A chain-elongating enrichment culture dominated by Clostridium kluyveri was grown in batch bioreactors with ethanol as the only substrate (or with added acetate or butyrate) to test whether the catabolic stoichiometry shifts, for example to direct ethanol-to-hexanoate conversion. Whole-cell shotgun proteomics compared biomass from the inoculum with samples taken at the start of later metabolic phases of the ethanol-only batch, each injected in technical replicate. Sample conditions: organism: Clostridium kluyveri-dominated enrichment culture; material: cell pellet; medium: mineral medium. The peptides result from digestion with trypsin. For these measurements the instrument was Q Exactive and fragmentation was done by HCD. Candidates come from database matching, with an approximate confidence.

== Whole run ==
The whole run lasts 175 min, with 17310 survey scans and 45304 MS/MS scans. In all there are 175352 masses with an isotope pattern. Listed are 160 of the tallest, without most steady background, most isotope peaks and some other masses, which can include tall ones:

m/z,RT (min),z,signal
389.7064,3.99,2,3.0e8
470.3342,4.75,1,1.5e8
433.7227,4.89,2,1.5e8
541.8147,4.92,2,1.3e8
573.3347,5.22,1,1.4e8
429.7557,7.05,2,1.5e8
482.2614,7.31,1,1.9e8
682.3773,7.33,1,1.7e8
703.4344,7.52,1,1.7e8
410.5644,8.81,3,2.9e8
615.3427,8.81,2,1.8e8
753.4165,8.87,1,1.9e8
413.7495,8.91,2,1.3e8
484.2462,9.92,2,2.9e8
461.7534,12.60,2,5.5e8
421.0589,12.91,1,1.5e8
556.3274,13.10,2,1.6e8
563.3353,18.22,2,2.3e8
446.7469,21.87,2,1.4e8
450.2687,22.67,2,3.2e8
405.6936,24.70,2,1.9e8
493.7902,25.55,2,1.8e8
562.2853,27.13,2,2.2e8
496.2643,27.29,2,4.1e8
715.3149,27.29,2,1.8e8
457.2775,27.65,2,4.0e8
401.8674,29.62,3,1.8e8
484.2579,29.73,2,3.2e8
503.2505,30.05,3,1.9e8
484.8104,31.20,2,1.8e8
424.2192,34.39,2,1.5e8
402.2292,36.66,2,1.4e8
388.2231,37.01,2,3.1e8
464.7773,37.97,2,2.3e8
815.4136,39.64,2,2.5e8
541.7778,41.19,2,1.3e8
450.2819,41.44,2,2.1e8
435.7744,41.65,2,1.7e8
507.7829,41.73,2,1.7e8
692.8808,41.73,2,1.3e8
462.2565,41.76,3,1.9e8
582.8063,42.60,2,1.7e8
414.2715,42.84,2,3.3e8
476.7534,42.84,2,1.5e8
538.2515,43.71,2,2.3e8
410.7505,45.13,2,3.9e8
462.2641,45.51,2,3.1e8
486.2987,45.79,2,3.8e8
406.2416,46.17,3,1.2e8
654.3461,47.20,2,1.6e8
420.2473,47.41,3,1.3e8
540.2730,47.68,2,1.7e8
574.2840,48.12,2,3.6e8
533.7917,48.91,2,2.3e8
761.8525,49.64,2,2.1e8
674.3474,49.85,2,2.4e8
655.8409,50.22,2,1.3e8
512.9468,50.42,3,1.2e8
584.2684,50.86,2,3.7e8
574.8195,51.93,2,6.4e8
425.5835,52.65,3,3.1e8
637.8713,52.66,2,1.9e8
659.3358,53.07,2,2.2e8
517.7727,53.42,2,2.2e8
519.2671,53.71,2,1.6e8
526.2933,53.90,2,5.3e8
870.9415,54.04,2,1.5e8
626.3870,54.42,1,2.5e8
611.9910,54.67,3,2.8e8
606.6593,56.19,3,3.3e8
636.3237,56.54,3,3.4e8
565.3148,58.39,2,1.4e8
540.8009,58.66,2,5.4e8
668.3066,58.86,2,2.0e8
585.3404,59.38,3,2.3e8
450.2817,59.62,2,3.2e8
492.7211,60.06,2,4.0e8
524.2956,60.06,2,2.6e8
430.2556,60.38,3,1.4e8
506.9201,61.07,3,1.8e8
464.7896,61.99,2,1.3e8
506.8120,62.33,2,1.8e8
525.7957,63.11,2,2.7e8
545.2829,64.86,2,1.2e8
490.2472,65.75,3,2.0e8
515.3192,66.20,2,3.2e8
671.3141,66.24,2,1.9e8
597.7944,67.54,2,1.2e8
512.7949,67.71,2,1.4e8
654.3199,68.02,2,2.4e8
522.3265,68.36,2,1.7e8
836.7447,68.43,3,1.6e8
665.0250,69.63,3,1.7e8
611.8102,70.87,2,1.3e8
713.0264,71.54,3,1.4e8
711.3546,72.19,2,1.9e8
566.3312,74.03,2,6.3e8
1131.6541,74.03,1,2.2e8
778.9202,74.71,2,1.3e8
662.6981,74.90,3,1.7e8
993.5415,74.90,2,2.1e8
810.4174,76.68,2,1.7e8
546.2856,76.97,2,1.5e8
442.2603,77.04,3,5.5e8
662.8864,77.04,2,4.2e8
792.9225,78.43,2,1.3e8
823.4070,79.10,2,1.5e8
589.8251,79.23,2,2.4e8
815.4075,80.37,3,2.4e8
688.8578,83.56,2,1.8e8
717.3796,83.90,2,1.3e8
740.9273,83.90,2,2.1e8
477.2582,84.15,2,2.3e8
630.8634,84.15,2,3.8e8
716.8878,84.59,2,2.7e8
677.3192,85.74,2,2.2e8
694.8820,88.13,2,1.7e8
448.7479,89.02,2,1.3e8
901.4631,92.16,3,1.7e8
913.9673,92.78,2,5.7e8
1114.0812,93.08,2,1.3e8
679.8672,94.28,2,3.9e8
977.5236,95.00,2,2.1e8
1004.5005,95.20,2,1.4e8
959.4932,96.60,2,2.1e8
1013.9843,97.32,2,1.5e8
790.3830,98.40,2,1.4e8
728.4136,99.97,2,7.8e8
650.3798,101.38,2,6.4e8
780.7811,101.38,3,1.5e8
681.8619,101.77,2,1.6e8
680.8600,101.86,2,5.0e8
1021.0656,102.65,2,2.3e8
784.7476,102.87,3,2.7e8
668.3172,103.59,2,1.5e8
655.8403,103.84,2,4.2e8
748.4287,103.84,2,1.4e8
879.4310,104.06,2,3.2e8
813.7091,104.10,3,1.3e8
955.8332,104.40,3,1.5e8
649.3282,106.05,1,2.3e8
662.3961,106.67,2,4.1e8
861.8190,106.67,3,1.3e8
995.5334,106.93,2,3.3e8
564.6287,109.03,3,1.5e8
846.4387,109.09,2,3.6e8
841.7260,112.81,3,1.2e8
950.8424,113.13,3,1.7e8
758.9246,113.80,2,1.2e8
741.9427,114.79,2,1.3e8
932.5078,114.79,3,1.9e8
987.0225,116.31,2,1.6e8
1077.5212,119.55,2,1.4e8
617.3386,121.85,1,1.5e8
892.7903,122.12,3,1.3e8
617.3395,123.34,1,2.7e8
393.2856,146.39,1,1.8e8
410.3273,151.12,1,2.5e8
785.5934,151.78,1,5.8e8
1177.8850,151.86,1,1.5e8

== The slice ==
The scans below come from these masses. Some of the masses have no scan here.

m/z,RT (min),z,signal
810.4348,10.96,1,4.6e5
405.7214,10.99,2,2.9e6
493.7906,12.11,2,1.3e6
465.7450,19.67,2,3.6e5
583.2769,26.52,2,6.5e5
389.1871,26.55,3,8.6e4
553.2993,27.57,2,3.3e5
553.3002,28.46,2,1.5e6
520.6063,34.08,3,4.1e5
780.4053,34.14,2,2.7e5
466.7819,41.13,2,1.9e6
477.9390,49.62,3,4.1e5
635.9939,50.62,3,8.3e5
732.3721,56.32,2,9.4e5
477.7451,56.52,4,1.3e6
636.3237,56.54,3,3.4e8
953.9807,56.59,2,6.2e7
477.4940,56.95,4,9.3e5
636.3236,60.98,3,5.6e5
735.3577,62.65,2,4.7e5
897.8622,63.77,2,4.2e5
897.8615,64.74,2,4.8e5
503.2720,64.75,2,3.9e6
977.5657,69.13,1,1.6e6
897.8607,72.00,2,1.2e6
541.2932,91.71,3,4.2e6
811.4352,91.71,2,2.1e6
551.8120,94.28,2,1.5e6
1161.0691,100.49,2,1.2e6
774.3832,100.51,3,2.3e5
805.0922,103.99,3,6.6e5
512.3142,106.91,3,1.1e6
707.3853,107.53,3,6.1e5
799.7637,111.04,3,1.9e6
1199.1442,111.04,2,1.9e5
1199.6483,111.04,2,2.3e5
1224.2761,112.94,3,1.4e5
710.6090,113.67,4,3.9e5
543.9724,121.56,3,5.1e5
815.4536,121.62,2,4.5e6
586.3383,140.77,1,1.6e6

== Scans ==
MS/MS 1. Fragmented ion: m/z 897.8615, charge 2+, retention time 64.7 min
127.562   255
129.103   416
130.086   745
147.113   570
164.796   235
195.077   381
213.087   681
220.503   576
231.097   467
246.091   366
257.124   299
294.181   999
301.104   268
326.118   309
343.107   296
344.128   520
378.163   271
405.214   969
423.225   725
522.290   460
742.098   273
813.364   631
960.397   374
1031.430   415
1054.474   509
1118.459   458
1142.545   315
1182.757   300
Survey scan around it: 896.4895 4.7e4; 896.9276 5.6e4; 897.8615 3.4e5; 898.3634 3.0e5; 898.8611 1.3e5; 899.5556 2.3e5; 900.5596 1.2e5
Peptide matches:
1. ETMNNSSAM(ox)C(cam)MVEFK	0.98
Assigned peaks: 147.11 y1 | 294.18 y2 | 423.23 y3 | 522.29 y4 | 813.36 y6 | 960.40 y7 | 1031.43 y8 | 1118.46 y9 | 231.10 b2 | 129.10 y1-H2O | 130.09 y1-NH3 | 405.21 y3-H2O | 1054.47 y9-CH4SO | 213.09 b2-H2O | 344.13 b3-H2O | 246.09 internal MN

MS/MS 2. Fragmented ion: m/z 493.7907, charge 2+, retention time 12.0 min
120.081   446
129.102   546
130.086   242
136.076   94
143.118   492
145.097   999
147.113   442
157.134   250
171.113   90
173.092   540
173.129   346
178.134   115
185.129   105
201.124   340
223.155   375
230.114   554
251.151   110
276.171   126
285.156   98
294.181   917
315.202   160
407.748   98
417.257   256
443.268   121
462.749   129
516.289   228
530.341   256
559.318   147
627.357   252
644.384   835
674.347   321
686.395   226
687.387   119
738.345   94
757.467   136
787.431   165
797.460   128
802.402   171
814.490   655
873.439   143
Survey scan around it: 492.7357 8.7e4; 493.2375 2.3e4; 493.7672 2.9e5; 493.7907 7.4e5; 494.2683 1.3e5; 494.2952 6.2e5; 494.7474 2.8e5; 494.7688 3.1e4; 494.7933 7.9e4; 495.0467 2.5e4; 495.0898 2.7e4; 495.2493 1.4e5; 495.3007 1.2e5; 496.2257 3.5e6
Peptide matches:
1. TAGININRK	0.99
Assigned peaks: 147.11 y1 | 417.26 y3 | 530.34 y4 | 644.38 y5 | 757.47 y6 | 814.49 y7 | 407.75 y7^2+ | 443.27 y8^2+ | 173.09 b2 | 230.11 b3 | 129.10 y1-H2O | 130.09 y1-NH3 | 627.36 y5-NH3 | 797.46 y7-NH3 | 145.10 a2 | 143.12 internal GI-CO | 171.11 internal GI | 285.16 internal GIN

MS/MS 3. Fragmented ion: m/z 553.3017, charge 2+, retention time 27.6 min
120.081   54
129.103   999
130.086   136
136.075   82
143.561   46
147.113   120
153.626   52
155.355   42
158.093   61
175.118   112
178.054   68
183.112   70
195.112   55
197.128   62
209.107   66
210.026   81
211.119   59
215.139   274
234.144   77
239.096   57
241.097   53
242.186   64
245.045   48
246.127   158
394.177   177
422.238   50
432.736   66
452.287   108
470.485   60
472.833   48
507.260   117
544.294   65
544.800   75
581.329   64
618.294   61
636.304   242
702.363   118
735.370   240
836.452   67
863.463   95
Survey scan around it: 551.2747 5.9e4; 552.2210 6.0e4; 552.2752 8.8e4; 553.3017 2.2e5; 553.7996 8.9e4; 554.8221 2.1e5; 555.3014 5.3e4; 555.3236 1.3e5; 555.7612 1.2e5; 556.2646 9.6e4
Peptide matches:
1. ELKVEIC(cam)SK	0.99
Assigned peaks: 147.11 y1 | 234.14 y2 | 394.18 y3 | 507.26 y4 | 636.30 y5 | 735.37 y6 | 863.46 y7 | 129.10 y1-H2O | 130.09 y1-NH3 | 618.29 y5-H2O | 452.29 b4-H2O | 581.33 b5-H2O | 215.14 a2 | 544.29 parent-H2O^2+ | 544.80 parent-H2O^2+ isotope

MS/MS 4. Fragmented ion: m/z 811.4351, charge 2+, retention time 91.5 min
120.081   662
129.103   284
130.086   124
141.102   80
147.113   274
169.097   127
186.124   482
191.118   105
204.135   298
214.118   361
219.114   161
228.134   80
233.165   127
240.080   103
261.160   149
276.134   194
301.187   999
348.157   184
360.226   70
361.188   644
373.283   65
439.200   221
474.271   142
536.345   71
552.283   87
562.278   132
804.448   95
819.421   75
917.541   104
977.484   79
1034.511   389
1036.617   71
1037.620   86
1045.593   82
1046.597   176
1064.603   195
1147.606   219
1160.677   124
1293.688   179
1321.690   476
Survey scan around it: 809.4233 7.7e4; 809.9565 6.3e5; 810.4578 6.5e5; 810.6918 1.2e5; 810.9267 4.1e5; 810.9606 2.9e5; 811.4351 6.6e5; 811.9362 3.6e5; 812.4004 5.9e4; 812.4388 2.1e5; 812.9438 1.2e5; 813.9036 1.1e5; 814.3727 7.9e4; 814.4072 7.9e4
Peptide matches:
1. NVFLIGGTGSISDNVK at M+1	0.99
Assigned peaks: 147.11 y1 | 360.23 y3 | 562.28 y5 | 819.42 y8 | 977.48 y10 | 1034.51 y11 | 214.12 b2 | 361.19 b3 | 474.27 b4 | 129.10 y1-H2O | 130.09 y1-NH3 | 186.12 a2 | 228.13 internal IGG | 233.17 internal FL-CO | 261.16 internal FL | 120.08 imm(F)

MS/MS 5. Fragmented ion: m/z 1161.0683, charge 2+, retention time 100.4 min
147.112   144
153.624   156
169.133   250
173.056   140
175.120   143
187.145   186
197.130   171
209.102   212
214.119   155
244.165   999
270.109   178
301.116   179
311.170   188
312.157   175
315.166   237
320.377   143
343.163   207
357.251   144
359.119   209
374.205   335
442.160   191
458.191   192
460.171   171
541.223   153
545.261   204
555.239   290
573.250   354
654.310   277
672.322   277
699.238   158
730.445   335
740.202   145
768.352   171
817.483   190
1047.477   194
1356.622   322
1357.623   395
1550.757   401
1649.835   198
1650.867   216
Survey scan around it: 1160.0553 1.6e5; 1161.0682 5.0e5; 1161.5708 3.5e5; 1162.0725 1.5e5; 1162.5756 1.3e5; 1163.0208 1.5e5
Peptide matches:
1. GDADTIVVGGSENMSASPYLIPK	0.99
Assigned peaks: 147.11 y1 | 244.17 y2 | 357.25 y3 | 730.45 y6 | 817.48 y7 | 1550.76 y15 | 1649.84 y16 | 173.06 b2 | 359.12 b4 | 460.17 b5 | 573.25 b6 | 672.32 b7 | 442.16 b5-H2O | 555.24 b6-H2O | 654.31 b7-H2O | 545.26 a6 | 214.12 internal VGG | 343.16 internal SASP

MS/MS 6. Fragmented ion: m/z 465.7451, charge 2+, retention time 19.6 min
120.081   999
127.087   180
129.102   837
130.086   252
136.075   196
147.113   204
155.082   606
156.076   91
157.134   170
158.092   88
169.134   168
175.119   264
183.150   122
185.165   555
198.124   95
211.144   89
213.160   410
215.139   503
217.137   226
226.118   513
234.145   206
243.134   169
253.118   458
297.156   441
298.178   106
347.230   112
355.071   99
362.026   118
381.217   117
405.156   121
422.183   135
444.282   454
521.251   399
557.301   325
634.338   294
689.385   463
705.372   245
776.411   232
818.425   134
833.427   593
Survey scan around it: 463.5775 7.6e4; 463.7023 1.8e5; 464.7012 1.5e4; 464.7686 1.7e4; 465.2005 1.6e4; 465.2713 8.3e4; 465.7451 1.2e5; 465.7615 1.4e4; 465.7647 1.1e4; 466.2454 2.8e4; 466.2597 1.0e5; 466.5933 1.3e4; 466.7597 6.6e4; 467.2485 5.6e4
Peptide matches:
1. PGAAIVSC(cam)R	0.99
Assigned peaks: 175.12 y1 | 422.18 y3 | 521.25 y4 | 634.34 y5 | 705.37 y6 | 776.41 y7 | 833.43 y8 | 155.08 b2 | 226.12 b3 | 297.16 b4 | 158.09 y1-NH3 | 405.16 y3-NH3 | 127.09 a2 | 198.12 a3

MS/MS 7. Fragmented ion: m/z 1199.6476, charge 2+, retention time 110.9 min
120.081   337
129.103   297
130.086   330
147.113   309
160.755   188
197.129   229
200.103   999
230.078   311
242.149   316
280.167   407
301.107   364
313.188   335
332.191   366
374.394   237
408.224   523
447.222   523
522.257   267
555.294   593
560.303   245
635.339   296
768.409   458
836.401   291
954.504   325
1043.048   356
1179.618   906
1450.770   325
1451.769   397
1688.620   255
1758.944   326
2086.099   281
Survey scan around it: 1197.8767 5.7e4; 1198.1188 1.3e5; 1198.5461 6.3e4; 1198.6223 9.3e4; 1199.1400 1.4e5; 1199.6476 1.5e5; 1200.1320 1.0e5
Peptide matches:
1. AQIPVMGHIGLTPQSVNVFGGFK at M+1	0.90
Assigned peaks: 147.11 y1 | 408.22 y4 | 555.29 y5 | 768.41 y7 | 954.50 y9 | 1179.62 y11 | 1450.77 y14 | 1043.05 y20^2+ | 200.10 b2 | 313.19 b3 | 129.10 y1-H2O | 130.09 y1-NH3 | 2086.10 b21-H2O | 197.13 internal PV | 242.15 internal QI | 635.34 internal PVMGHI | 120.08 imm(F) | 1451.77 y14 isotope

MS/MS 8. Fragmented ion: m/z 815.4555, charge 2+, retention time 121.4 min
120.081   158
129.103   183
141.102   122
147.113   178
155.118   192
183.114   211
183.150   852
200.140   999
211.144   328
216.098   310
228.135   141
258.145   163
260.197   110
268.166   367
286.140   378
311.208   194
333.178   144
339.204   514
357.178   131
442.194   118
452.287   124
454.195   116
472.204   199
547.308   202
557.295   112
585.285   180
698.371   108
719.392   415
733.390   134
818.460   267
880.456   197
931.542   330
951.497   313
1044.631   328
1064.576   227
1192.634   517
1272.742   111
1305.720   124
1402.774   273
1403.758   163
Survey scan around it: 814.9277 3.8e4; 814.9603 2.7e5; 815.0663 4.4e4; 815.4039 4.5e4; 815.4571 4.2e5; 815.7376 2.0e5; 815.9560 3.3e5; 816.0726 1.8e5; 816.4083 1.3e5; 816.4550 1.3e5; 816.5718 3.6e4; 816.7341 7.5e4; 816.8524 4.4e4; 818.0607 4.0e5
Peptide matches:
1. NIPLGAIAFWTLADK	0.99
Assigned peaks: 147.11 y1 | 333.18 y3 | 547.31 y5 | 733.39 y6 | 880.46 y7 | 951.50 y8 | 1064.58 y9 | 1192.63 y11 | 1305.72 y12 | 1402.77 y13 | 228.14 b2 | 129.10 y1-H2O | 200.14 a2 | 268.17 internal PLG | 339.20 internal PLGA | 452.29 internal PLGAI | 120.08 imm(F)

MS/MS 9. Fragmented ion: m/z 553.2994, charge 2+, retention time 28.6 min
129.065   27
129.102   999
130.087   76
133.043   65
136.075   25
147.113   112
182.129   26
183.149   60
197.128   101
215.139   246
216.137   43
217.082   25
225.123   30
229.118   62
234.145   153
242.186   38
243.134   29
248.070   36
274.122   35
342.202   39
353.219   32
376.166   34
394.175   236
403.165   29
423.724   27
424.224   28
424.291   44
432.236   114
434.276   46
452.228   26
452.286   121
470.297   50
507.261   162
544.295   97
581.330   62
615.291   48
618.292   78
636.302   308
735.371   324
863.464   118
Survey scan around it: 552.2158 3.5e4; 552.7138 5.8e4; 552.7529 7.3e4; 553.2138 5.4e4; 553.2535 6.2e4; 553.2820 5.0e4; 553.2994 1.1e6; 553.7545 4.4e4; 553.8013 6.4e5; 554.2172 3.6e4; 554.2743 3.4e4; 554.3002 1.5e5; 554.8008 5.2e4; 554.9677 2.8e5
Same precursor as scan 3. Shared peaks include scan 3's y1, y2, y3, y4, y5, y6 and y7.
Peptide matches:
1. ELKVEIC(cam)SK	0.99
Assigned peaks: 147.11 y1 | 234.15 y2 | 394.18 y3 | 507.26 y4 | 636.30 y5 | 735.37 y6 | 863.46 y7 | 432.24 y7^2+ | 243.13 b2 | 470.30 b4 | 129.10 y1-H2O | 130.09 y1-NH3 | 216.14 y2-H2O | 376.17 y3-H2O | 618.29 y5-H2O | 423.72 y7-NH3^2+ | 225.12 b2-H2O | 353.22 b3-H2O | 452.29 b4-H2O | 581.33 b5-H2O | 215.14 a2 | 544.30 parent-H2O^2+ | 229.12 internal VE | 242.19 internal LK | 248.07 internal C(cam)S | 274.12 internal IC(cam) | 342.20 internal VEI | 403.17 internal EIC(cam) | 133.04 imm(C(cam)) | 424.22 y7-NH3^2+ isotope

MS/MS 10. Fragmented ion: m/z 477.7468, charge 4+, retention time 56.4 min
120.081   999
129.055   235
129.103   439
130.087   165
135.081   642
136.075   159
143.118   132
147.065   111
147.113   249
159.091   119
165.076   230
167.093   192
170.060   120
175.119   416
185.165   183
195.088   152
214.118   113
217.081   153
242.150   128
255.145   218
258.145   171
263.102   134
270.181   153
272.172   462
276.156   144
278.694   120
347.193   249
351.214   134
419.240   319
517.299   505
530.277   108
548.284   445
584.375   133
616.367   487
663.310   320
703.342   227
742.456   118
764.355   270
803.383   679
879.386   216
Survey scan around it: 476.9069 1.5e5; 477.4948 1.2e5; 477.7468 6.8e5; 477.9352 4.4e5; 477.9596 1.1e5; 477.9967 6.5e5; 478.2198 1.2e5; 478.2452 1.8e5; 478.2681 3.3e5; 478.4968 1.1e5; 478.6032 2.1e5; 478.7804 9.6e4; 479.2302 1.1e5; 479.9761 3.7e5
Peptide matches:
1. VNVN(deam)GGAIALGHPVGC(cam)SGAR at M+1	0.25
2. VNVNGGAIALGHPVGC(cam)SGAR at M+2	0.05
3. none of these	0.70
Assigned peaks under the best match: 175.12 y1 | 803.38 y8 | 214.12 b2 | 703.34 y15-NH3^2+

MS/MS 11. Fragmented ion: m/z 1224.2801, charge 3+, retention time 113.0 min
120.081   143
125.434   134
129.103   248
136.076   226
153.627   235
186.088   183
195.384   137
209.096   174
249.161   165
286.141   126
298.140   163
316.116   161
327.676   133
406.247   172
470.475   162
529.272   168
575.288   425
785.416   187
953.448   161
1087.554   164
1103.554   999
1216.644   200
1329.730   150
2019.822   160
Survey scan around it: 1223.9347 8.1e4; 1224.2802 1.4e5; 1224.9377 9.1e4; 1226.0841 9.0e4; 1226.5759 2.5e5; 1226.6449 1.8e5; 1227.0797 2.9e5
Peptide matches:
1. YIGEEAQITSDKDYIENSQGVILPGVGAFPEAMK at M+1	0.55
2. none of these	0.45
Assigned peaks: 575.29 y5 | 1103.55 y11 | 1216.64 y12 | 1329.73 y13 | 129.10 y1-H2O | 249.16 a2 | 186.09 internal QG | 298.14 internal PEA | 316.12 internal GEE | 120.08 imm(F) | 136.08 imm(Y)

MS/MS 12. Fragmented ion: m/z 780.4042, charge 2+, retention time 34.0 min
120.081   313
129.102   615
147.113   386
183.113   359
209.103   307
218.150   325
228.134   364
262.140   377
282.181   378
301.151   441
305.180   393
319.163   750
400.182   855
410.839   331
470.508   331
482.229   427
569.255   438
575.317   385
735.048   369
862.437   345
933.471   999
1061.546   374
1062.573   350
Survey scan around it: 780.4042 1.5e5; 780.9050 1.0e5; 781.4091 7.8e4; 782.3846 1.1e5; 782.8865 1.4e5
Peptide matches:
1. GDVGAVKAATDAGAASAK	0.90
Assigned peaks: 147.11 y1 | 218.15 y2 | 305.18 y3 | 575.32 y7 | 862.44 y10 | 933.47 y11 | 1061.55 y12 | 400.18 b5 | 129.10 y1-H2O | 228.13 internal VGA | 301.15 internal AASA

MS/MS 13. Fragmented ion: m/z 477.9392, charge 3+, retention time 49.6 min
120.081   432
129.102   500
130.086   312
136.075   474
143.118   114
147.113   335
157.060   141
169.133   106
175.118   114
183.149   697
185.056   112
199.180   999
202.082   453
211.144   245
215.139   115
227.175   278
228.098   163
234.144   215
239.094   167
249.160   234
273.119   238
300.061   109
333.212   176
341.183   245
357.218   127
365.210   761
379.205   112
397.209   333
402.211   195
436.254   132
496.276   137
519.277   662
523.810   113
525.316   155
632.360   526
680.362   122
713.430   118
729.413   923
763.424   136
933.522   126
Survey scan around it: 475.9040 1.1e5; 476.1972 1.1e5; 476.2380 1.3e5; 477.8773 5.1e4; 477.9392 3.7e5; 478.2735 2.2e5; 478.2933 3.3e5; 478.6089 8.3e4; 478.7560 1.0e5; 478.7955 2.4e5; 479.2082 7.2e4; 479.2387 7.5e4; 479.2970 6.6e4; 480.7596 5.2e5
Peptide matches:
1. SNALLGITHGIAHK	0.99
Assigned peaks: 147.11 y1 | 525.32 y5 | 763.42 y7 | 933.52 y9 | 523.81 y10^2+ | 202.08 b2 | 273.12 b3 | 129.10 y1-H2O | 130.09 y1-NH3 | 185.06 b2-NH3

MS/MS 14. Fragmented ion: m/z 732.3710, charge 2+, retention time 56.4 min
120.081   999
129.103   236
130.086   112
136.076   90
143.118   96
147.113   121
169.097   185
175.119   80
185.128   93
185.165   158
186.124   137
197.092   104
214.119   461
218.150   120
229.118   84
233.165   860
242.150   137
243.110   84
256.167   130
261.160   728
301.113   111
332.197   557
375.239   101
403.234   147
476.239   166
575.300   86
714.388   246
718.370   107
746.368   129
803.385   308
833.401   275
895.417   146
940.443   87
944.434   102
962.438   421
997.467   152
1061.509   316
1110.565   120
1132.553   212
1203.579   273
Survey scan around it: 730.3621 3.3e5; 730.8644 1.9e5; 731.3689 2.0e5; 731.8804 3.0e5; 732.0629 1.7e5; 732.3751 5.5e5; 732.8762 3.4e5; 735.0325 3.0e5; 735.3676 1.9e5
Peptide matches:
1. FLAAVESGNVEEAK	0.99
Assigned peaks: 147.11 y1 | 218.15 y2 | 476.24 y4 | 575.30 y5 | 746.37 y7 | 833.40 y8 | 962.44 y9 | 1061.51 y10 | 1132.55 y11 | 1203.58 y12 | 261.16 b2 | 332.20 b3 | 403.23 b4 | 718.37 b7 | 129.10 y1-H2O | 130.09 y1-NH3 | 944.43 y9-H2O | 233.17 a2 | 375.24 a4 | 185.13 internal LA | 186.12 internal NV-CO | 214.12 internal NV | 229.12 internal VE | 242.15 internal AAV | 256.17 internal LAA | 120.08 imm(F)

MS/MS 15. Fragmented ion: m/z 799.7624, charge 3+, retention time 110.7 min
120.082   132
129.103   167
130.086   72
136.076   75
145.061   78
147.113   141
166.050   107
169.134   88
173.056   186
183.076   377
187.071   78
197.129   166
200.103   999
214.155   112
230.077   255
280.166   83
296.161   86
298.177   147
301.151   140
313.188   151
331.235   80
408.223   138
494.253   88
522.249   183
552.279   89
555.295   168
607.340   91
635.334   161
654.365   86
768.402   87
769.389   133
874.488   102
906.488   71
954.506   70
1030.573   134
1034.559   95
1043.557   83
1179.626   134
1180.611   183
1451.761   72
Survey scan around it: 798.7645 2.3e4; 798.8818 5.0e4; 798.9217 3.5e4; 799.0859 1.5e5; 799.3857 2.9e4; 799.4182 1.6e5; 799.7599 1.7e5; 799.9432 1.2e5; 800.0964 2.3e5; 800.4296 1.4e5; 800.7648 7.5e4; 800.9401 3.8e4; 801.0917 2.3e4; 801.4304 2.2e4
Peptide matches:
1. AQIPVMGHIGLTPQSVNVFGGFK	0.90
Assigned peaks: 147.11 y1 | 408.22 y4 | 555.30 y5 | 654.37 y6 | 768.40 y7 | 954.51 y9 | 1179.63 y11 | 200.10 b2 | 313.19 b3 | 129.10 y1-H2O | 130.09 y1-NH3 | 183.08 b2-NH3 | 296.16 b3-NH3 | 494.25 b10-NH3^2+ | 1043.56 b21-H2O^2+ | 169.13 internal PV-CO | 197.13 internal PV | 301.15 internal SVN | 522.25 internal PVMGH | 635.33 internal PVMGHI | 120.08 imm(F)

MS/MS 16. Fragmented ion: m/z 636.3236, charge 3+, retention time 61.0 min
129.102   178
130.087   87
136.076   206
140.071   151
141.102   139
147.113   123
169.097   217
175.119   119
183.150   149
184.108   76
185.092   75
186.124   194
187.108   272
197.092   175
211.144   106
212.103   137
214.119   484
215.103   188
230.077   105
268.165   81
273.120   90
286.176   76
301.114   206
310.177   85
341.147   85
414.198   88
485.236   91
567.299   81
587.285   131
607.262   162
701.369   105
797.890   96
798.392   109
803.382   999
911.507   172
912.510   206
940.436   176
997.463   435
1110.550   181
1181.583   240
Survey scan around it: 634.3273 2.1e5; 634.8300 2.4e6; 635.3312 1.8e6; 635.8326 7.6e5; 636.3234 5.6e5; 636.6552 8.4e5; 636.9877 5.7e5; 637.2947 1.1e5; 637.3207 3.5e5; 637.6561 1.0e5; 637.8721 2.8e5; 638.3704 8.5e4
Peptide matches:
1. VNVN(deam)GGAIALGHPVGC(cam)SGAR	0.95
Assigned peaks: 175.12 y1 | 607.26 y6 | 803.38 y8 | 940.44 y9 | 997.46 y10 | 1110.55 y11 | 1181.58 y12 | 797.89 y17^2+ | 214.12 b2 | 485.24 b5 | 197.09 b2-NH3 | 186.12 a2 | 187.11 internal VN(deam)-CO | 215.10 internal VN(deam) | 230.08 internal N(deam)GG | 301.11 internal N(deam)GGA | 798.39 y17^2+ isotope

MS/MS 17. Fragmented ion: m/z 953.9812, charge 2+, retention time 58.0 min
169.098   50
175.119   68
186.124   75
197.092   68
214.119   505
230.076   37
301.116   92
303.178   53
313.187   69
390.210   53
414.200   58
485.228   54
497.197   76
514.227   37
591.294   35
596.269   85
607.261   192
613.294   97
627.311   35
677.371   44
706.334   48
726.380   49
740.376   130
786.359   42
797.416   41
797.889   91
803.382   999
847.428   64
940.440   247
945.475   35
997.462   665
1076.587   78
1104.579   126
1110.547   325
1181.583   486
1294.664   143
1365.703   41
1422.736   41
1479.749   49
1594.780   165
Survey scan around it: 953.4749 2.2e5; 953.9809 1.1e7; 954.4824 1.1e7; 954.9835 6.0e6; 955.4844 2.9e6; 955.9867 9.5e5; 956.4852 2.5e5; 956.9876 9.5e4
Same neutral mass as scan 16, in a different charge state, but 3 min earlier. Recurring here: that scan's y1, y6, y8, y9, y10, y11, y12 and y17^2+.
Peptide matches:
1. VNVN(deam)GGAIALGHPVGC(cam)SGAR	0.99
Assigned peaks: 175.12 y1 | 303.18 y3 | 390.21 y4 | 607.26 y6 | 706.33 y7 | 803.38 y8 | 940.44 y9 | 997.46 y10 | 1110.55 y11 | 1181.58 y12 | 591.29 y12^2+ | 1294.66 y13 | 1365.70 y14 | 1422.74 y15 | 1479.75 y16 | 740.38 y16^2+ | 1594.78 y17 | 797.89 y17^2+ | 847.43 y18^2+ | 214.12 b2 | 313.19 b3 | 613.29 b7 | 726.38 b8 | 797.42 b9 | 1104.58 b12 | 786.36 y8-NH3 | 197.09 b2-NH3 | 596.27 b7-NH3 | 186.12 a2 | 1076.59 a12 | 945.48 parent-NH3^2+ | 230.08 internal N(deam)GG | 301.12 internal N(deam)GGA

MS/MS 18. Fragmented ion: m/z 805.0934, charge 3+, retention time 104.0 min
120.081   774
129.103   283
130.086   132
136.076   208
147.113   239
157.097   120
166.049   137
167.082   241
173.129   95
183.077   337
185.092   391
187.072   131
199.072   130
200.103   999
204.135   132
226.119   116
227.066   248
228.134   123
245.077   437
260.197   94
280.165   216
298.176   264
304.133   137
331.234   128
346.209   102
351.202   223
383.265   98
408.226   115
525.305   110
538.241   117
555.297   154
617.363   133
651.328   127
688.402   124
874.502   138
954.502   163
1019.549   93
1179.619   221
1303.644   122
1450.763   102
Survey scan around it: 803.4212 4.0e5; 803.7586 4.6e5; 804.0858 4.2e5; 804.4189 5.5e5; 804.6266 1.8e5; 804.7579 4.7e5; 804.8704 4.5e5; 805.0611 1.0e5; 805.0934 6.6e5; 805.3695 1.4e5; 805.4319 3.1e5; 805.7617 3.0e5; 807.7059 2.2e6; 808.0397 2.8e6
Compared with scan 15, the neutral mass is about 15.99 Da heavier. Recurring here: that scan's b2, y1, y4, y5, y9 and y11.
Peptide matches:
1. AQIPVM(ox)GHIGLTPQSVNVFGGFK	0.85
2. none of these	0.15
Assigned peaks: 147.11 y1 | 351.20 y3 | 408.23 y4 | 555.30 y5 | 954.50 y9 | 1179.62 y11 | 1450.76 y14 | 200.10 b2 | 129.10 y1-H2O | 130.09 y1-NH3 | 183.08 b2-NH3 | 226.12 internal PQ | 304.13 internal VM(ox)G | 538.24 internal PVM(ox)GH | 651.33 internal PVM(ox)GHI | 120.08 imm(F)

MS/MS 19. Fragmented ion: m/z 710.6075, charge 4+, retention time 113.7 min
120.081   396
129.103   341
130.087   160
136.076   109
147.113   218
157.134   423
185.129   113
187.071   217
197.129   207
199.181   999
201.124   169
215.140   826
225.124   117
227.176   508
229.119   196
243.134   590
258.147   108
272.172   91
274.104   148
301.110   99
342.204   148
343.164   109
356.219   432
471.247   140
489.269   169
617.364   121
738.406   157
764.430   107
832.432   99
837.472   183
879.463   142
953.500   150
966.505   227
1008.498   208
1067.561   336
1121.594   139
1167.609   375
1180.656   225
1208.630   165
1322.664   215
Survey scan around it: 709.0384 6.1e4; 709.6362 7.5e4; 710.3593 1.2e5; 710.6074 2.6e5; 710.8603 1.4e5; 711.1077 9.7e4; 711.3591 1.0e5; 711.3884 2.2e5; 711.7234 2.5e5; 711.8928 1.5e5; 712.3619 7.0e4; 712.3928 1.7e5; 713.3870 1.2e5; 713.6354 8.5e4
Peptide matches:
1. ALQSGEIDANFFQHIPYLEEFNKK at M+1	0.55
2. none of these	0.45
Assigned peaks: 147.11 y1 | 1167.61 y9 | 185.13 b2 | 129.10 y1-H2O | 130.09 y1-NH3 | 157.13 a2 | 120.08 imm(F) | 136.08 imm(Y)

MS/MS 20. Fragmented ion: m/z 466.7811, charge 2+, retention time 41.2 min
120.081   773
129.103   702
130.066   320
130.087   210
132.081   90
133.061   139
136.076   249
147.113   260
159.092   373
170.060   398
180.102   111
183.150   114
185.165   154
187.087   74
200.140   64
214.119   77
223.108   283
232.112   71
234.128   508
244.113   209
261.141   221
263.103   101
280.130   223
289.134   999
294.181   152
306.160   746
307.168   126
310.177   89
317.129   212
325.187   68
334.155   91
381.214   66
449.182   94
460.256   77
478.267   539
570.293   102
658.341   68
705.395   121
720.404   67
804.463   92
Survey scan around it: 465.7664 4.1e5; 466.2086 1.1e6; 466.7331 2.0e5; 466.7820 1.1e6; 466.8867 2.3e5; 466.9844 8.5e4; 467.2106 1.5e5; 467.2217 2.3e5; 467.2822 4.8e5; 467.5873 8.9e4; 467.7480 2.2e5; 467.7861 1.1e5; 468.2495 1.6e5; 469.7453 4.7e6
Peptide matches:
1. KVNIPSFK	0.99
Assigned peaks: 147.11 y1 | 294.18 y2 | 381.21 y3 | 478.27 y4 | 705.40 y6 | 804.46 y7 | 129.10 y1-H2O | 130.09 y1-NH3 | 460.26 y4-H2O | 325.19 b3-NH3 | 120.08 imm(F)

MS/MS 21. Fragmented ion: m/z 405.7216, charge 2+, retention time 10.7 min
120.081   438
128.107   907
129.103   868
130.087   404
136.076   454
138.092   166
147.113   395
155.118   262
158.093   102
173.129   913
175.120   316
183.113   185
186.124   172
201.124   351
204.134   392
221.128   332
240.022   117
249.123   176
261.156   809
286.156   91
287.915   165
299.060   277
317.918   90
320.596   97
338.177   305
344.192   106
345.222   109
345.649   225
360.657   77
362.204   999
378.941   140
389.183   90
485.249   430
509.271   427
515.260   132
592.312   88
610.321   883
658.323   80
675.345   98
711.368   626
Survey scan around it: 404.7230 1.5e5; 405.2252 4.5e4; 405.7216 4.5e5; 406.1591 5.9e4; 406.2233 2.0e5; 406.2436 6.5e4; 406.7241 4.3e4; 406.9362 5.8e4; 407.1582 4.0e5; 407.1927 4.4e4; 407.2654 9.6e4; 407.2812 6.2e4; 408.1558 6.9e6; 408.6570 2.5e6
Peptide matches:
1. VTTFTGGK	0.99
Assigned peaks: 147.11 y1 | 204.13 y2 | 261.16 y3 | 362.20 y4 | 509.27 y5 | 610.32 y6 | 711.37 y7 | 201.12 b2 | 129.10 y1-H2O | 130.09 y1-NH3 | 186.12 y2-H2O | 344.19 y4-H2O | 592.31 y6-H2O | 183.11 b2-H2O | 173.13 a2 | 221.13 internal TF-CO | 249.12 internal TF | 120.08 imm(F)

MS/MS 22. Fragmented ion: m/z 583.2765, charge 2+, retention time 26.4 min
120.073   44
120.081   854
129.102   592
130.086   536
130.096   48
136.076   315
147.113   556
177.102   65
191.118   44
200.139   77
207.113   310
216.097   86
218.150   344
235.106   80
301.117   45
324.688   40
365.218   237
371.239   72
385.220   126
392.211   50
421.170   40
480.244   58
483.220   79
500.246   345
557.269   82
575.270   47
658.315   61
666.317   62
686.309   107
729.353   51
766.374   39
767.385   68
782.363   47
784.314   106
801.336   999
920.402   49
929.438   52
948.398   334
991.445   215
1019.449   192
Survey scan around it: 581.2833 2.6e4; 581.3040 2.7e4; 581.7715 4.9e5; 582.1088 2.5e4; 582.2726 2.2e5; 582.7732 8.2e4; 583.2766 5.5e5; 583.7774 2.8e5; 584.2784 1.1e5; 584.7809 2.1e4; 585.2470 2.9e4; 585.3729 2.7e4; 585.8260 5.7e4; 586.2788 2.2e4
Peptide matches:
1. RLDDGEDFAK	0.99
Assigned peaks: 147.11 y1 | 218.15 y2 | 365.22 y3 | 480.24 y4 | 666.32 y6 | 385.22 b3 | 500.25 b4 | 557.27 b5 | 686.31 b6 | 801.34 b7 | 948.40 b8 | 1019.45 b9 | 129.10 y1-H2O | 130.09 y1-NH3 | 200.14 y2-H2O | 991.45 y9-H2O | 483.22 b4-NH3 | 784.31 b7-NH3 | 658.32 a6 | 120.08 imm(F)

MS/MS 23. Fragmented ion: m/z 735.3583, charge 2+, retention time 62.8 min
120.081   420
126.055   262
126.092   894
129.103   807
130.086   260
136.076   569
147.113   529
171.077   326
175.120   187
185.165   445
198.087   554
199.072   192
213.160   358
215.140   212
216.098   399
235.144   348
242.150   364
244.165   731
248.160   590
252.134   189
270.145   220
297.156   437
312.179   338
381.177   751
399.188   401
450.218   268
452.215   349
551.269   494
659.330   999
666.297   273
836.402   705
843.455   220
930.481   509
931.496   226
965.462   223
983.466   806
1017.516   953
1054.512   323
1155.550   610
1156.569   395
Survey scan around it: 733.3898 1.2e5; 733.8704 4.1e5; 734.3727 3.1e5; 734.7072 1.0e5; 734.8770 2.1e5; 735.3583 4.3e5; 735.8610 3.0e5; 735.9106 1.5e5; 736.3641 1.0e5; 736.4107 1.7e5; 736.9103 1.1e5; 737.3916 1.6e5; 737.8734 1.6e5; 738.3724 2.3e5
Peptide matches:
1. QSVTAFGLDTSDTK	0.99
Assigned peaks: 147.11 y1 | 248.16 y2 | 450.22 y4 | 551.27 y5 | 666.30 y6 | 836.40 y8 | 983.47 y9 | 1054.51 y10 | 1155.55 y11 | 216.10 b2 | 129.10 y1-H2O | 130.09 y1-NH3 | 965.46 y9-H2O | 198.09 b2-H2O | 199.07 b2-NH3 | 297.16 b3-H2O | 399.19 b4-NH3 | 120.08 imm(F)

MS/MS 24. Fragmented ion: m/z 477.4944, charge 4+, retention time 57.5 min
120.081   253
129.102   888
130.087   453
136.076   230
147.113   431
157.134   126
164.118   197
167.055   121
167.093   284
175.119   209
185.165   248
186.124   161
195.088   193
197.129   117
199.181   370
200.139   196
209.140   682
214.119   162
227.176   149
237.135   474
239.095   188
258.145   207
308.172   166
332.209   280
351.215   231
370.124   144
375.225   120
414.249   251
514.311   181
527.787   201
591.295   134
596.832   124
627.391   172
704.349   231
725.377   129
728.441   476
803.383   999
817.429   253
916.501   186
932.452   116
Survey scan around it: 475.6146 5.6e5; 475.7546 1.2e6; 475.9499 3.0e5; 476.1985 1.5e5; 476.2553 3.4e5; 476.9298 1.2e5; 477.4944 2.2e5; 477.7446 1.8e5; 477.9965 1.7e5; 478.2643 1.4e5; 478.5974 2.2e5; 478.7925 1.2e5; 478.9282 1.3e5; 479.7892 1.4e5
The same neutral mass as scan 16, at another charge, but 3 min earlier. Recurring here: scan 16's b2, y1 and y8.
Peptide matches:
1. VNVN(deam)GGAIALGHPVGC(cam)SGAR	0.50
2. none of these	0.50
Assigned peaks: 175.12 y1 | 803.38 y8 | 591.30 y12^2+ | 214.12 b2 | 186.12 a2

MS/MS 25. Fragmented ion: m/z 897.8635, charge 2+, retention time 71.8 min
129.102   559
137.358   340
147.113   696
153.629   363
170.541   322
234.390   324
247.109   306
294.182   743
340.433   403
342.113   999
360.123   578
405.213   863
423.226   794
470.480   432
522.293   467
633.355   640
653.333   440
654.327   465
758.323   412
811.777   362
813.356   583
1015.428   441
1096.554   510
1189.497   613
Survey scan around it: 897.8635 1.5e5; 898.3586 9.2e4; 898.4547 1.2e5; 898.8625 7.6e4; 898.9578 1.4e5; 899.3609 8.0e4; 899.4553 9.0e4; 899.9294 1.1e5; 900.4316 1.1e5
The same precursor as scan 1, but 7 min later. A modification may sit on another residue here, which would move the fragments between the two sites. The peaks in common include scan 1's y1, y2, y3, y4 and y6.
Peptide matches:
1. ETM(ox)NNSSAMC(cam)MVEFK	0.99
Assigned peaks: 147.11 y1 | 294.18 y2 | 423.23 y3 | 522.29 y4 | 653.33 y5 | 813.36 y6 | 1015.43 y8 | 1189.50 y10 | 129.10 y1-H2O | 405.21 y3-H2O | 360.12 b3-H2O

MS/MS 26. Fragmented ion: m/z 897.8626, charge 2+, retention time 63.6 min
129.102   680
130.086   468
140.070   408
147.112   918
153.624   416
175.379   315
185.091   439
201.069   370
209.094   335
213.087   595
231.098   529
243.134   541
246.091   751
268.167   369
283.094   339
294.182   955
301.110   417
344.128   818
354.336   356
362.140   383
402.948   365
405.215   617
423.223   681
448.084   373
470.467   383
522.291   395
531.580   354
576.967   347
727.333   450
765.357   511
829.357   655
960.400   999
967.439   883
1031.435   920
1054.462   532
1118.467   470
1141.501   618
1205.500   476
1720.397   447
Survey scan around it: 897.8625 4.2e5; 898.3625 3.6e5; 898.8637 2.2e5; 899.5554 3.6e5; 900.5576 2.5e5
Same precursor as scan 25, but 8 min earlier. A modification may sit on another residue here, which would move the fragments between the two sites. Recurring here: scan 25's y1, y2, y3 and y4.
Peptide matches:
1. ETMNNSSAMC(cam)M(ox)VEFK	0.95
Assigned peaks: 147.11 y1 | 294.18 y2 | 423.22 y3 | 522.29 y4 | 829.36 y6 | 960.40 y7 | 1031.44 y8 | 1118.47 y9 | 1205.50 y10 | 231.10 b2 | 362.14 b3 | 129.10 y1-H2O | 130.09 y1-NH3 | 405.22 y3-H2O | 765.36 y6-CH4SO | 967.44 y8-CH4SO | 1141.50 y10-CH4SO | 213.09 b2-H2O | 344.13 b3-H2O | 246.09 internal MN

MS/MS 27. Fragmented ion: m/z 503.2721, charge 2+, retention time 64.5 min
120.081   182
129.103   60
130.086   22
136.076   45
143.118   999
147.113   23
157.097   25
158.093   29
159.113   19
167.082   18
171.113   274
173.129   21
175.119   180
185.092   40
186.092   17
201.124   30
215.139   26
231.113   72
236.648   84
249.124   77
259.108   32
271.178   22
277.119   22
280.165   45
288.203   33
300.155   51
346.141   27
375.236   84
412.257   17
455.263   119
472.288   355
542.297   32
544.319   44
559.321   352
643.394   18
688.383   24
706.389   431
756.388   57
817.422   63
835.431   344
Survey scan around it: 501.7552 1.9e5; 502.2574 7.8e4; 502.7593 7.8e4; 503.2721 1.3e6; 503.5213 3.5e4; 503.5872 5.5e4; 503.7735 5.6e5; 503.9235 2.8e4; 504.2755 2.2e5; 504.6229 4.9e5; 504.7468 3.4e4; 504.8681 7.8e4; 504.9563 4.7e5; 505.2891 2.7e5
Peptide matches:
1. GIEFSPSLR	0.99
Assigned peaks: 175.12 y1 | 288.20 y2 | 375.24 y3 | 472.29 y4 | 236.65 y4^2+ | 559.32 y5 | 280.17 y5^2+ | 706.39 y6 | 835.43 y7 | 171.11 b2 | 300.16 b3 | 158.09 y1-NH3 | 271.18 y2-NH3 | 455.26 y4-NH3 | 542.30 y5-NH3 | 688.38 y6-H2O | 817.42 y7-H2O | 143.12 a2 | 157.10 internal SP-CO | 167.08 internal SP-H2O | 173.13 internal SL-CO | 185.09 internal SP | 201.12 internal SL | 249.12 internal EF-CO | 259.11 internal EF-H2O | 277.12 internal EF | 120.08 imm(F)

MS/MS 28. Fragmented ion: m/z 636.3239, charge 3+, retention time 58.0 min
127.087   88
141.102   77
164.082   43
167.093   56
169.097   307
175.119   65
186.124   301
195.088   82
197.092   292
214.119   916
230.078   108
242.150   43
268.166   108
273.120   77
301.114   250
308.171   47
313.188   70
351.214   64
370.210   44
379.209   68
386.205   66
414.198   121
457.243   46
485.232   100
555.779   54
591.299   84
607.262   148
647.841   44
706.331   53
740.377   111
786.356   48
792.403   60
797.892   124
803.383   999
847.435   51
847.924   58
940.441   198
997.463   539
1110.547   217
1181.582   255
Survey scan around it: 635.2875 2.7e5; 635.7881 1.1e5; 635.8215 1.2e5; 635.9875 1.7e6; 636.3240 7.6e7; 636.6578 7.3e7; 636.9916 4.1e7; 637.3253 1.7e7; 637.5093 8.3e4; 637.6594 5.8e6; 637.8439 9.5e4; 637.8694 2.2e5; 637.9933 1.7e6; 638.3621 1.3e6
Same precursor as scan 16, but 3 min earlier. The peaks in common include that scan's y1, y6, y8, y9, y10, y11, y12 and y17^2+.
Peptide matches:
1. VNVN(deam)GGAIALGHPVGC(cam)SGAR	0.99
Assigned peaks: 175.12 y1 | 607.26 y6 | 706.33 y7 | 803.38 y8 | 940.44 y9 | 997.46 y10 | 1110.55 y11 | 555.78 y11^2+ | 1181.58 y12 | 591.30 y12^2+ | 647.84 y13^2+ | 740.38 y16^2+ | 797.89 y17^2+ | 214.12 b2 | 313.19 b3 | 485.23 b5 | 786.36 y8-NH3 | 197.09 b2-NH3 | 186.12 a2 | 457.24 a5 | 167.09 internal GH-CO | 195.09 internal GH | 230.08 internal N(deam)GG | 242.15 internal GAI | 301.11 internal N(deam)GGA | 308.17 internal LGH | 379.21 internal ALGH

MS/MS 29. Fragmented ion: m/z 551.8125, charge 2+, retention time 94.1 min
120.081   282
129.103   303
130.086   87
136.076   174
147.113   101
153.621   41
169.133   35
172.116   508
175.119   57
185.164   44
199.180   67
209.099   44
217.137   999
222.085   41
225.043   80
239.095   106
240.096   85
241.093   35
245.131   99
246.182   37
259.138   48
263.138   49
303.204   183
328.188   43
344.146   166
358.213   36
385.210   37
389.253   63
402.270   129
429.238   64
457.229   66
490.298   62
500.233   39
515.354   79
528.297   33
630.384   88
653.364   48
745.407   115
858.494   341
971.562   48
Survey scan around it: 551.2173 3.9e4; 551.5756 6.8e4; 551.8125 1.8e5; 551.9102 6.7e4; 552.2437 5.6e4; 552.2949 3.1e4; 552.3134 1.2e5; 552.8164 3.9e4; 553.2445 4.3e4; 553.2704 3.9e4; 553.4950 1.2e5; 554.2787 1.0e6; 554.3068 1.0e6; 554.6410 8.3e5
Peptide matches:
1. MILDDIVGVK	0.99
Assigned peaks: 147.11 y1 | 246.18 y2 | 303.20 y3 | 402.27 y4 | 515.35 y5 | 630.38 y6 | 745.41 y7 | 858.49 y8 | 971.56 y9 | 245.13 b2 | 358.21 b3 | 129.10 y1-H2O | 130.09 y1-NH3 | 217.14 a2 | 328.19 internal DIV | 344.15 internal LDD | 385.21 internal DIVG | 457.23 internal ILDD

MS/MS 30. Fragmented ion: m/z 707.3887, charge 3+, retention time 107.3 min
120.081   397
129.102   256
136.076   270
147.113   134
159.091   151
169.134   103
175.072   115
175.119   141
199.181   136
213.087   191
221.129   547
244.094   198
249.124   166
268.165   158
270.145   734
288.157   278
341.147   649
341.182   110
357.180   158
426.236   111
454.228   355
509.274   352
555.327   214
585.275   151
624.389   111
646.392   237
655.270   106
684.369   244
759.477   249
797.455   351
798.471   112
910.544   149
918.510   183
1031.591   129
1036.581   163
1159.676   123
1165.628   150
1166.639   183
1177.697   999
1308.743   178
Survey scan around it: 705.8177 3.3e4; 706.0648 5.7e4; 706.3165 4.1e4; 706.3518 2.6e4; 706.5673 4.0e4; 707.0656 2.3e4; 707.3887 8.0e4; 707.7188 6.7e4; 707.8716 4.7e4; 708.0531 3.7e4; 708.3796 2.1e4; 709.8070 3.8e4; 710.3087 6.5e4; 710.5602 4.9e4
Peptide matches:
1. SSIAPDQLMPGLILETGHIK	0.90
Assigned peaks: 147.11 y1 | 555.33 y5 | 684.37 y6 | 797.46 y7 | 910.54 y8 | 1177.70 y11 | 1308.74 y12 | 175.07 b2 | 288.16 b3 | 129.10 y1-H2O | 1159.68 y11-H2O | 270.15 b3-H2O | 341.18 b4-H2O | 268.17 internal PGL | 341.15 internal PDQ | 357.18 internal DQL | 454.23 internal PDQL | 585.28 internal PDQLM

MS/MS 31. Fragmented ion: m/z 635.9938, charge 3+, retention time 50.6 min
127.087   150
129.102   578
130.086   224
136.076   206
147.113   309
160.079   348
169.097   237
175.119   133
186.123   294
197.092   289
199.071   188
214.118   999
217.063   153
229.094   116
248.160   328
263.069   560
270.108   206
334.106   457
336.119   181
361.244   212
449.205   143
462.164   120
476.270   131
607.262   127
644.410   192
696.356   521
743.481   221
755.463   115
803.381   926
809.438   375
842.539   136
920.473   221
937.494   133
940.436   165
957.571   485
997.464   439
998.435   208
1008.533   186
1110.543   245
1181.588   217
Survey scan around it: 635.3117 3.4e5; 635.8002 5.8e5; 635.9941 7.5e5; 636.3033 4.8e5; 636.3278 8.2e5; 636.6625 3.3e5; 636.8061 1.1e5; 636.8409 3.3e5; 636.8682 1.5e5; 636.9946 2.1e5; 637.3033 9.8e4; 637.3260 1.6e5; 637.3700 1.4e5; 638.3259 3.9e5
Against scan 17, the neutral mass is about 0.99 Da lighter. Shared peaks include scan 17's b2, y1, y6, y8, y9, y10, y11 and y12.
Peptide matches:
1. VNVNGGAIALGHPVGC(cam)SGAR	0.90
Assigned peaks: 175.12 y1 | 607.26 y6 | 803.38 y8 | 940.44 y9 | 997.46 y10 | 1110.54 y11 | 1181.59 y12 | 214.12 b2 | 197.09 b2-NH3 | 186.12 a2 | 229.09 internal NGG

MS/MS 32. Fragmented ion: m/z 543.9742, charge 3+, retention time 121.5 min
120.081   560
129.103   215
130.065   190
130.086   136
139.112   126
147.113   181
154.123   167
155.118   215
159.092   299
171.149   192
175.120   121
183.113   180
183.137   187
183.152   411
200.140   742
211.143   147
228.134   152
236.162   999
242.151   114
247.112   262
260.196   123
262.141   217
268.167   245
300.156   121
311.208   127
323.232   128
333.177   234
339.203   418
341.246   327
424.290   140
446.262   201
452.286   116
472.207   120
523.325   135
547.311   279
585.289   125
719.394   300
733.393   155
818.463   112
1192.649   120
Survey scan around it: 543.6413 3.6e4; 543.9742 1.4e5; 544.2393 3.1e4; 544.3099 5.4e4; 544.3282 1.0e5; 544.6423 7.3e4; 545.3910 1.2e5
The same neutral mass as scan 8, in a different charge state and at about the same time. Recurring here: that scan's b2, y1, y3, y5, y6 and y11.
Peptide matches:
1. NIPLGAIAFWTLADK	0.90
Assigned peaks: 147.11 y1 | 262.14 y2 | 333.18 y3 | 446.26 y4 | 547.31 y5 | 733.39 y6 | 1192.65 y11 | 228.13 b2 | 129.10 y1-H2O | 130.09 y1-NH3 | 200.14 a2 | 242.15 internal LGA | 268.17 internal PLG | 300.16 internal LAD | 339.20 internal PLGA | 452.29 internal PLGAI | 523.33 internal PLGAIA | 120.08 imm(F) | 159.09 imm(W)

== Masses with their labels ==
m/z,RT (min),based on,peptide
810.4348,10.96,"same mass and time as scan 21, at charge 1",VTTFTGGK
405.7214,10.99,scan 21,VTTFTGGK
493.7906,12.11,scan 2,TAGININRK
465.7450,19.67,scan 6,PGAAIVSC(cam)R
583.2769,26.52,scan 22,RLDDGEDFAK
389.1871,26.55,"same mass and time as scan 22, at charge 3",RLDDGEDFAK
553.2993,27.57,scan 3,ELKVEIC(cam)SK
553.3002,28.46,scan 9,ELKVEIC(cam)SK
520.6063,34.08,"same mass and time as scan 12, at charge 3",GDVGAVKAATDAGAASAK
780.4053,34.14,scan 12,GDVGAVKAATDAGAASAK
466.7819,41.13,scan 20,KVNIPSFK
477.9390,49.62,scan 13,SNALLGITHGIAHK
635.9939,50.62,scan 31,VNVNGGAIALGHPVGC(cam)SGAR
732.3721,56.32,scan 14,FLAAVESGNVEEAK
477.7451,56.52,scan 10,VNVN(deam)GGAIALGHPVGC(cam)SGAR at M+1 (only a guess)
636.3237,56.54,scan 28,VNVN(deam)GGAIALGHPVGC(cam)SGAR
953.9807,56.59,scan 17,VNVN(deam)GGAIALGHPVGC(cam)SGAR
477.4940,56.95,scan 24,VNVN(deam)GGAIALGHPVGC(cam)SGAR (uncertain)
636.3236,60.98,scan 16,VNVN(deam)GGAIALGHPVGC(cam)SGAR
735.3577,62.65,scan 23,QSVTAFGLDTSDTK
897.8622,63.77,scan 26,ETMNNSSAMC(cam)M(ox)VEFK
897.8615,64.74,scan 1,ETMNNSSAM(ox)C(cam)MVEFK
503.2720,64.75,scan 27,GIEFSPSLR
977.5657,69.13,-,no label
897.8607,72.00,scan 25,ETM(ox)NNSSAMC(cam)MVEFK
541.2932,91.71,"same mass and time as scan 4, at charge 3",NVFLIGGTGSISDNVK at M+1
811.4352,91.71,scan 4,NVFLIGGTGSISDNVK at M+1
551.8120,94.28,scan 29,MILDDIVGVK
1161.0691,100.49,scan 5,GDADTIVVGGSENMSASPYLIPK
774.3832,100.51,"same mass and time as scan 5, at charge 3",GDADTIVVGGSENMSASPYLIPK
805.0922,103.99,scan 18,AQIPVM(ox)GHIGLTPQSVNVFGGFK
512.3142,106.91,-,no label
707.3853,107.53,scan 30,SSIAPDQLMPGLILETGHIK
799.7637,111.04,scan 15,AQIPVMGHIGLTPQSVNVFGGFK
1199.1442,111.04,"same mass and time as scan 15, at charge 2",AQIPVMGHIGLTPQSVNVFGGFK
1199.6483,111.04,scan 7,AQIPVMGHIGLTPQSVNVFGGFK at M+1
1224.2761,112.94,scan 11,YIGEEAQITSDKDYIENSQGVILPGVGAFPEAMK at M+1 (uncertain)
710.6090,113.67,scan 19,ALQSGEIDANFFQHIPYLEEFNKK at M+1 (uncertain)
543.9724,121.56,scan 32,NIPLGAIAFWTLADK
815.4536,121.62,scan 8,NIPLGAIAFWTLADK
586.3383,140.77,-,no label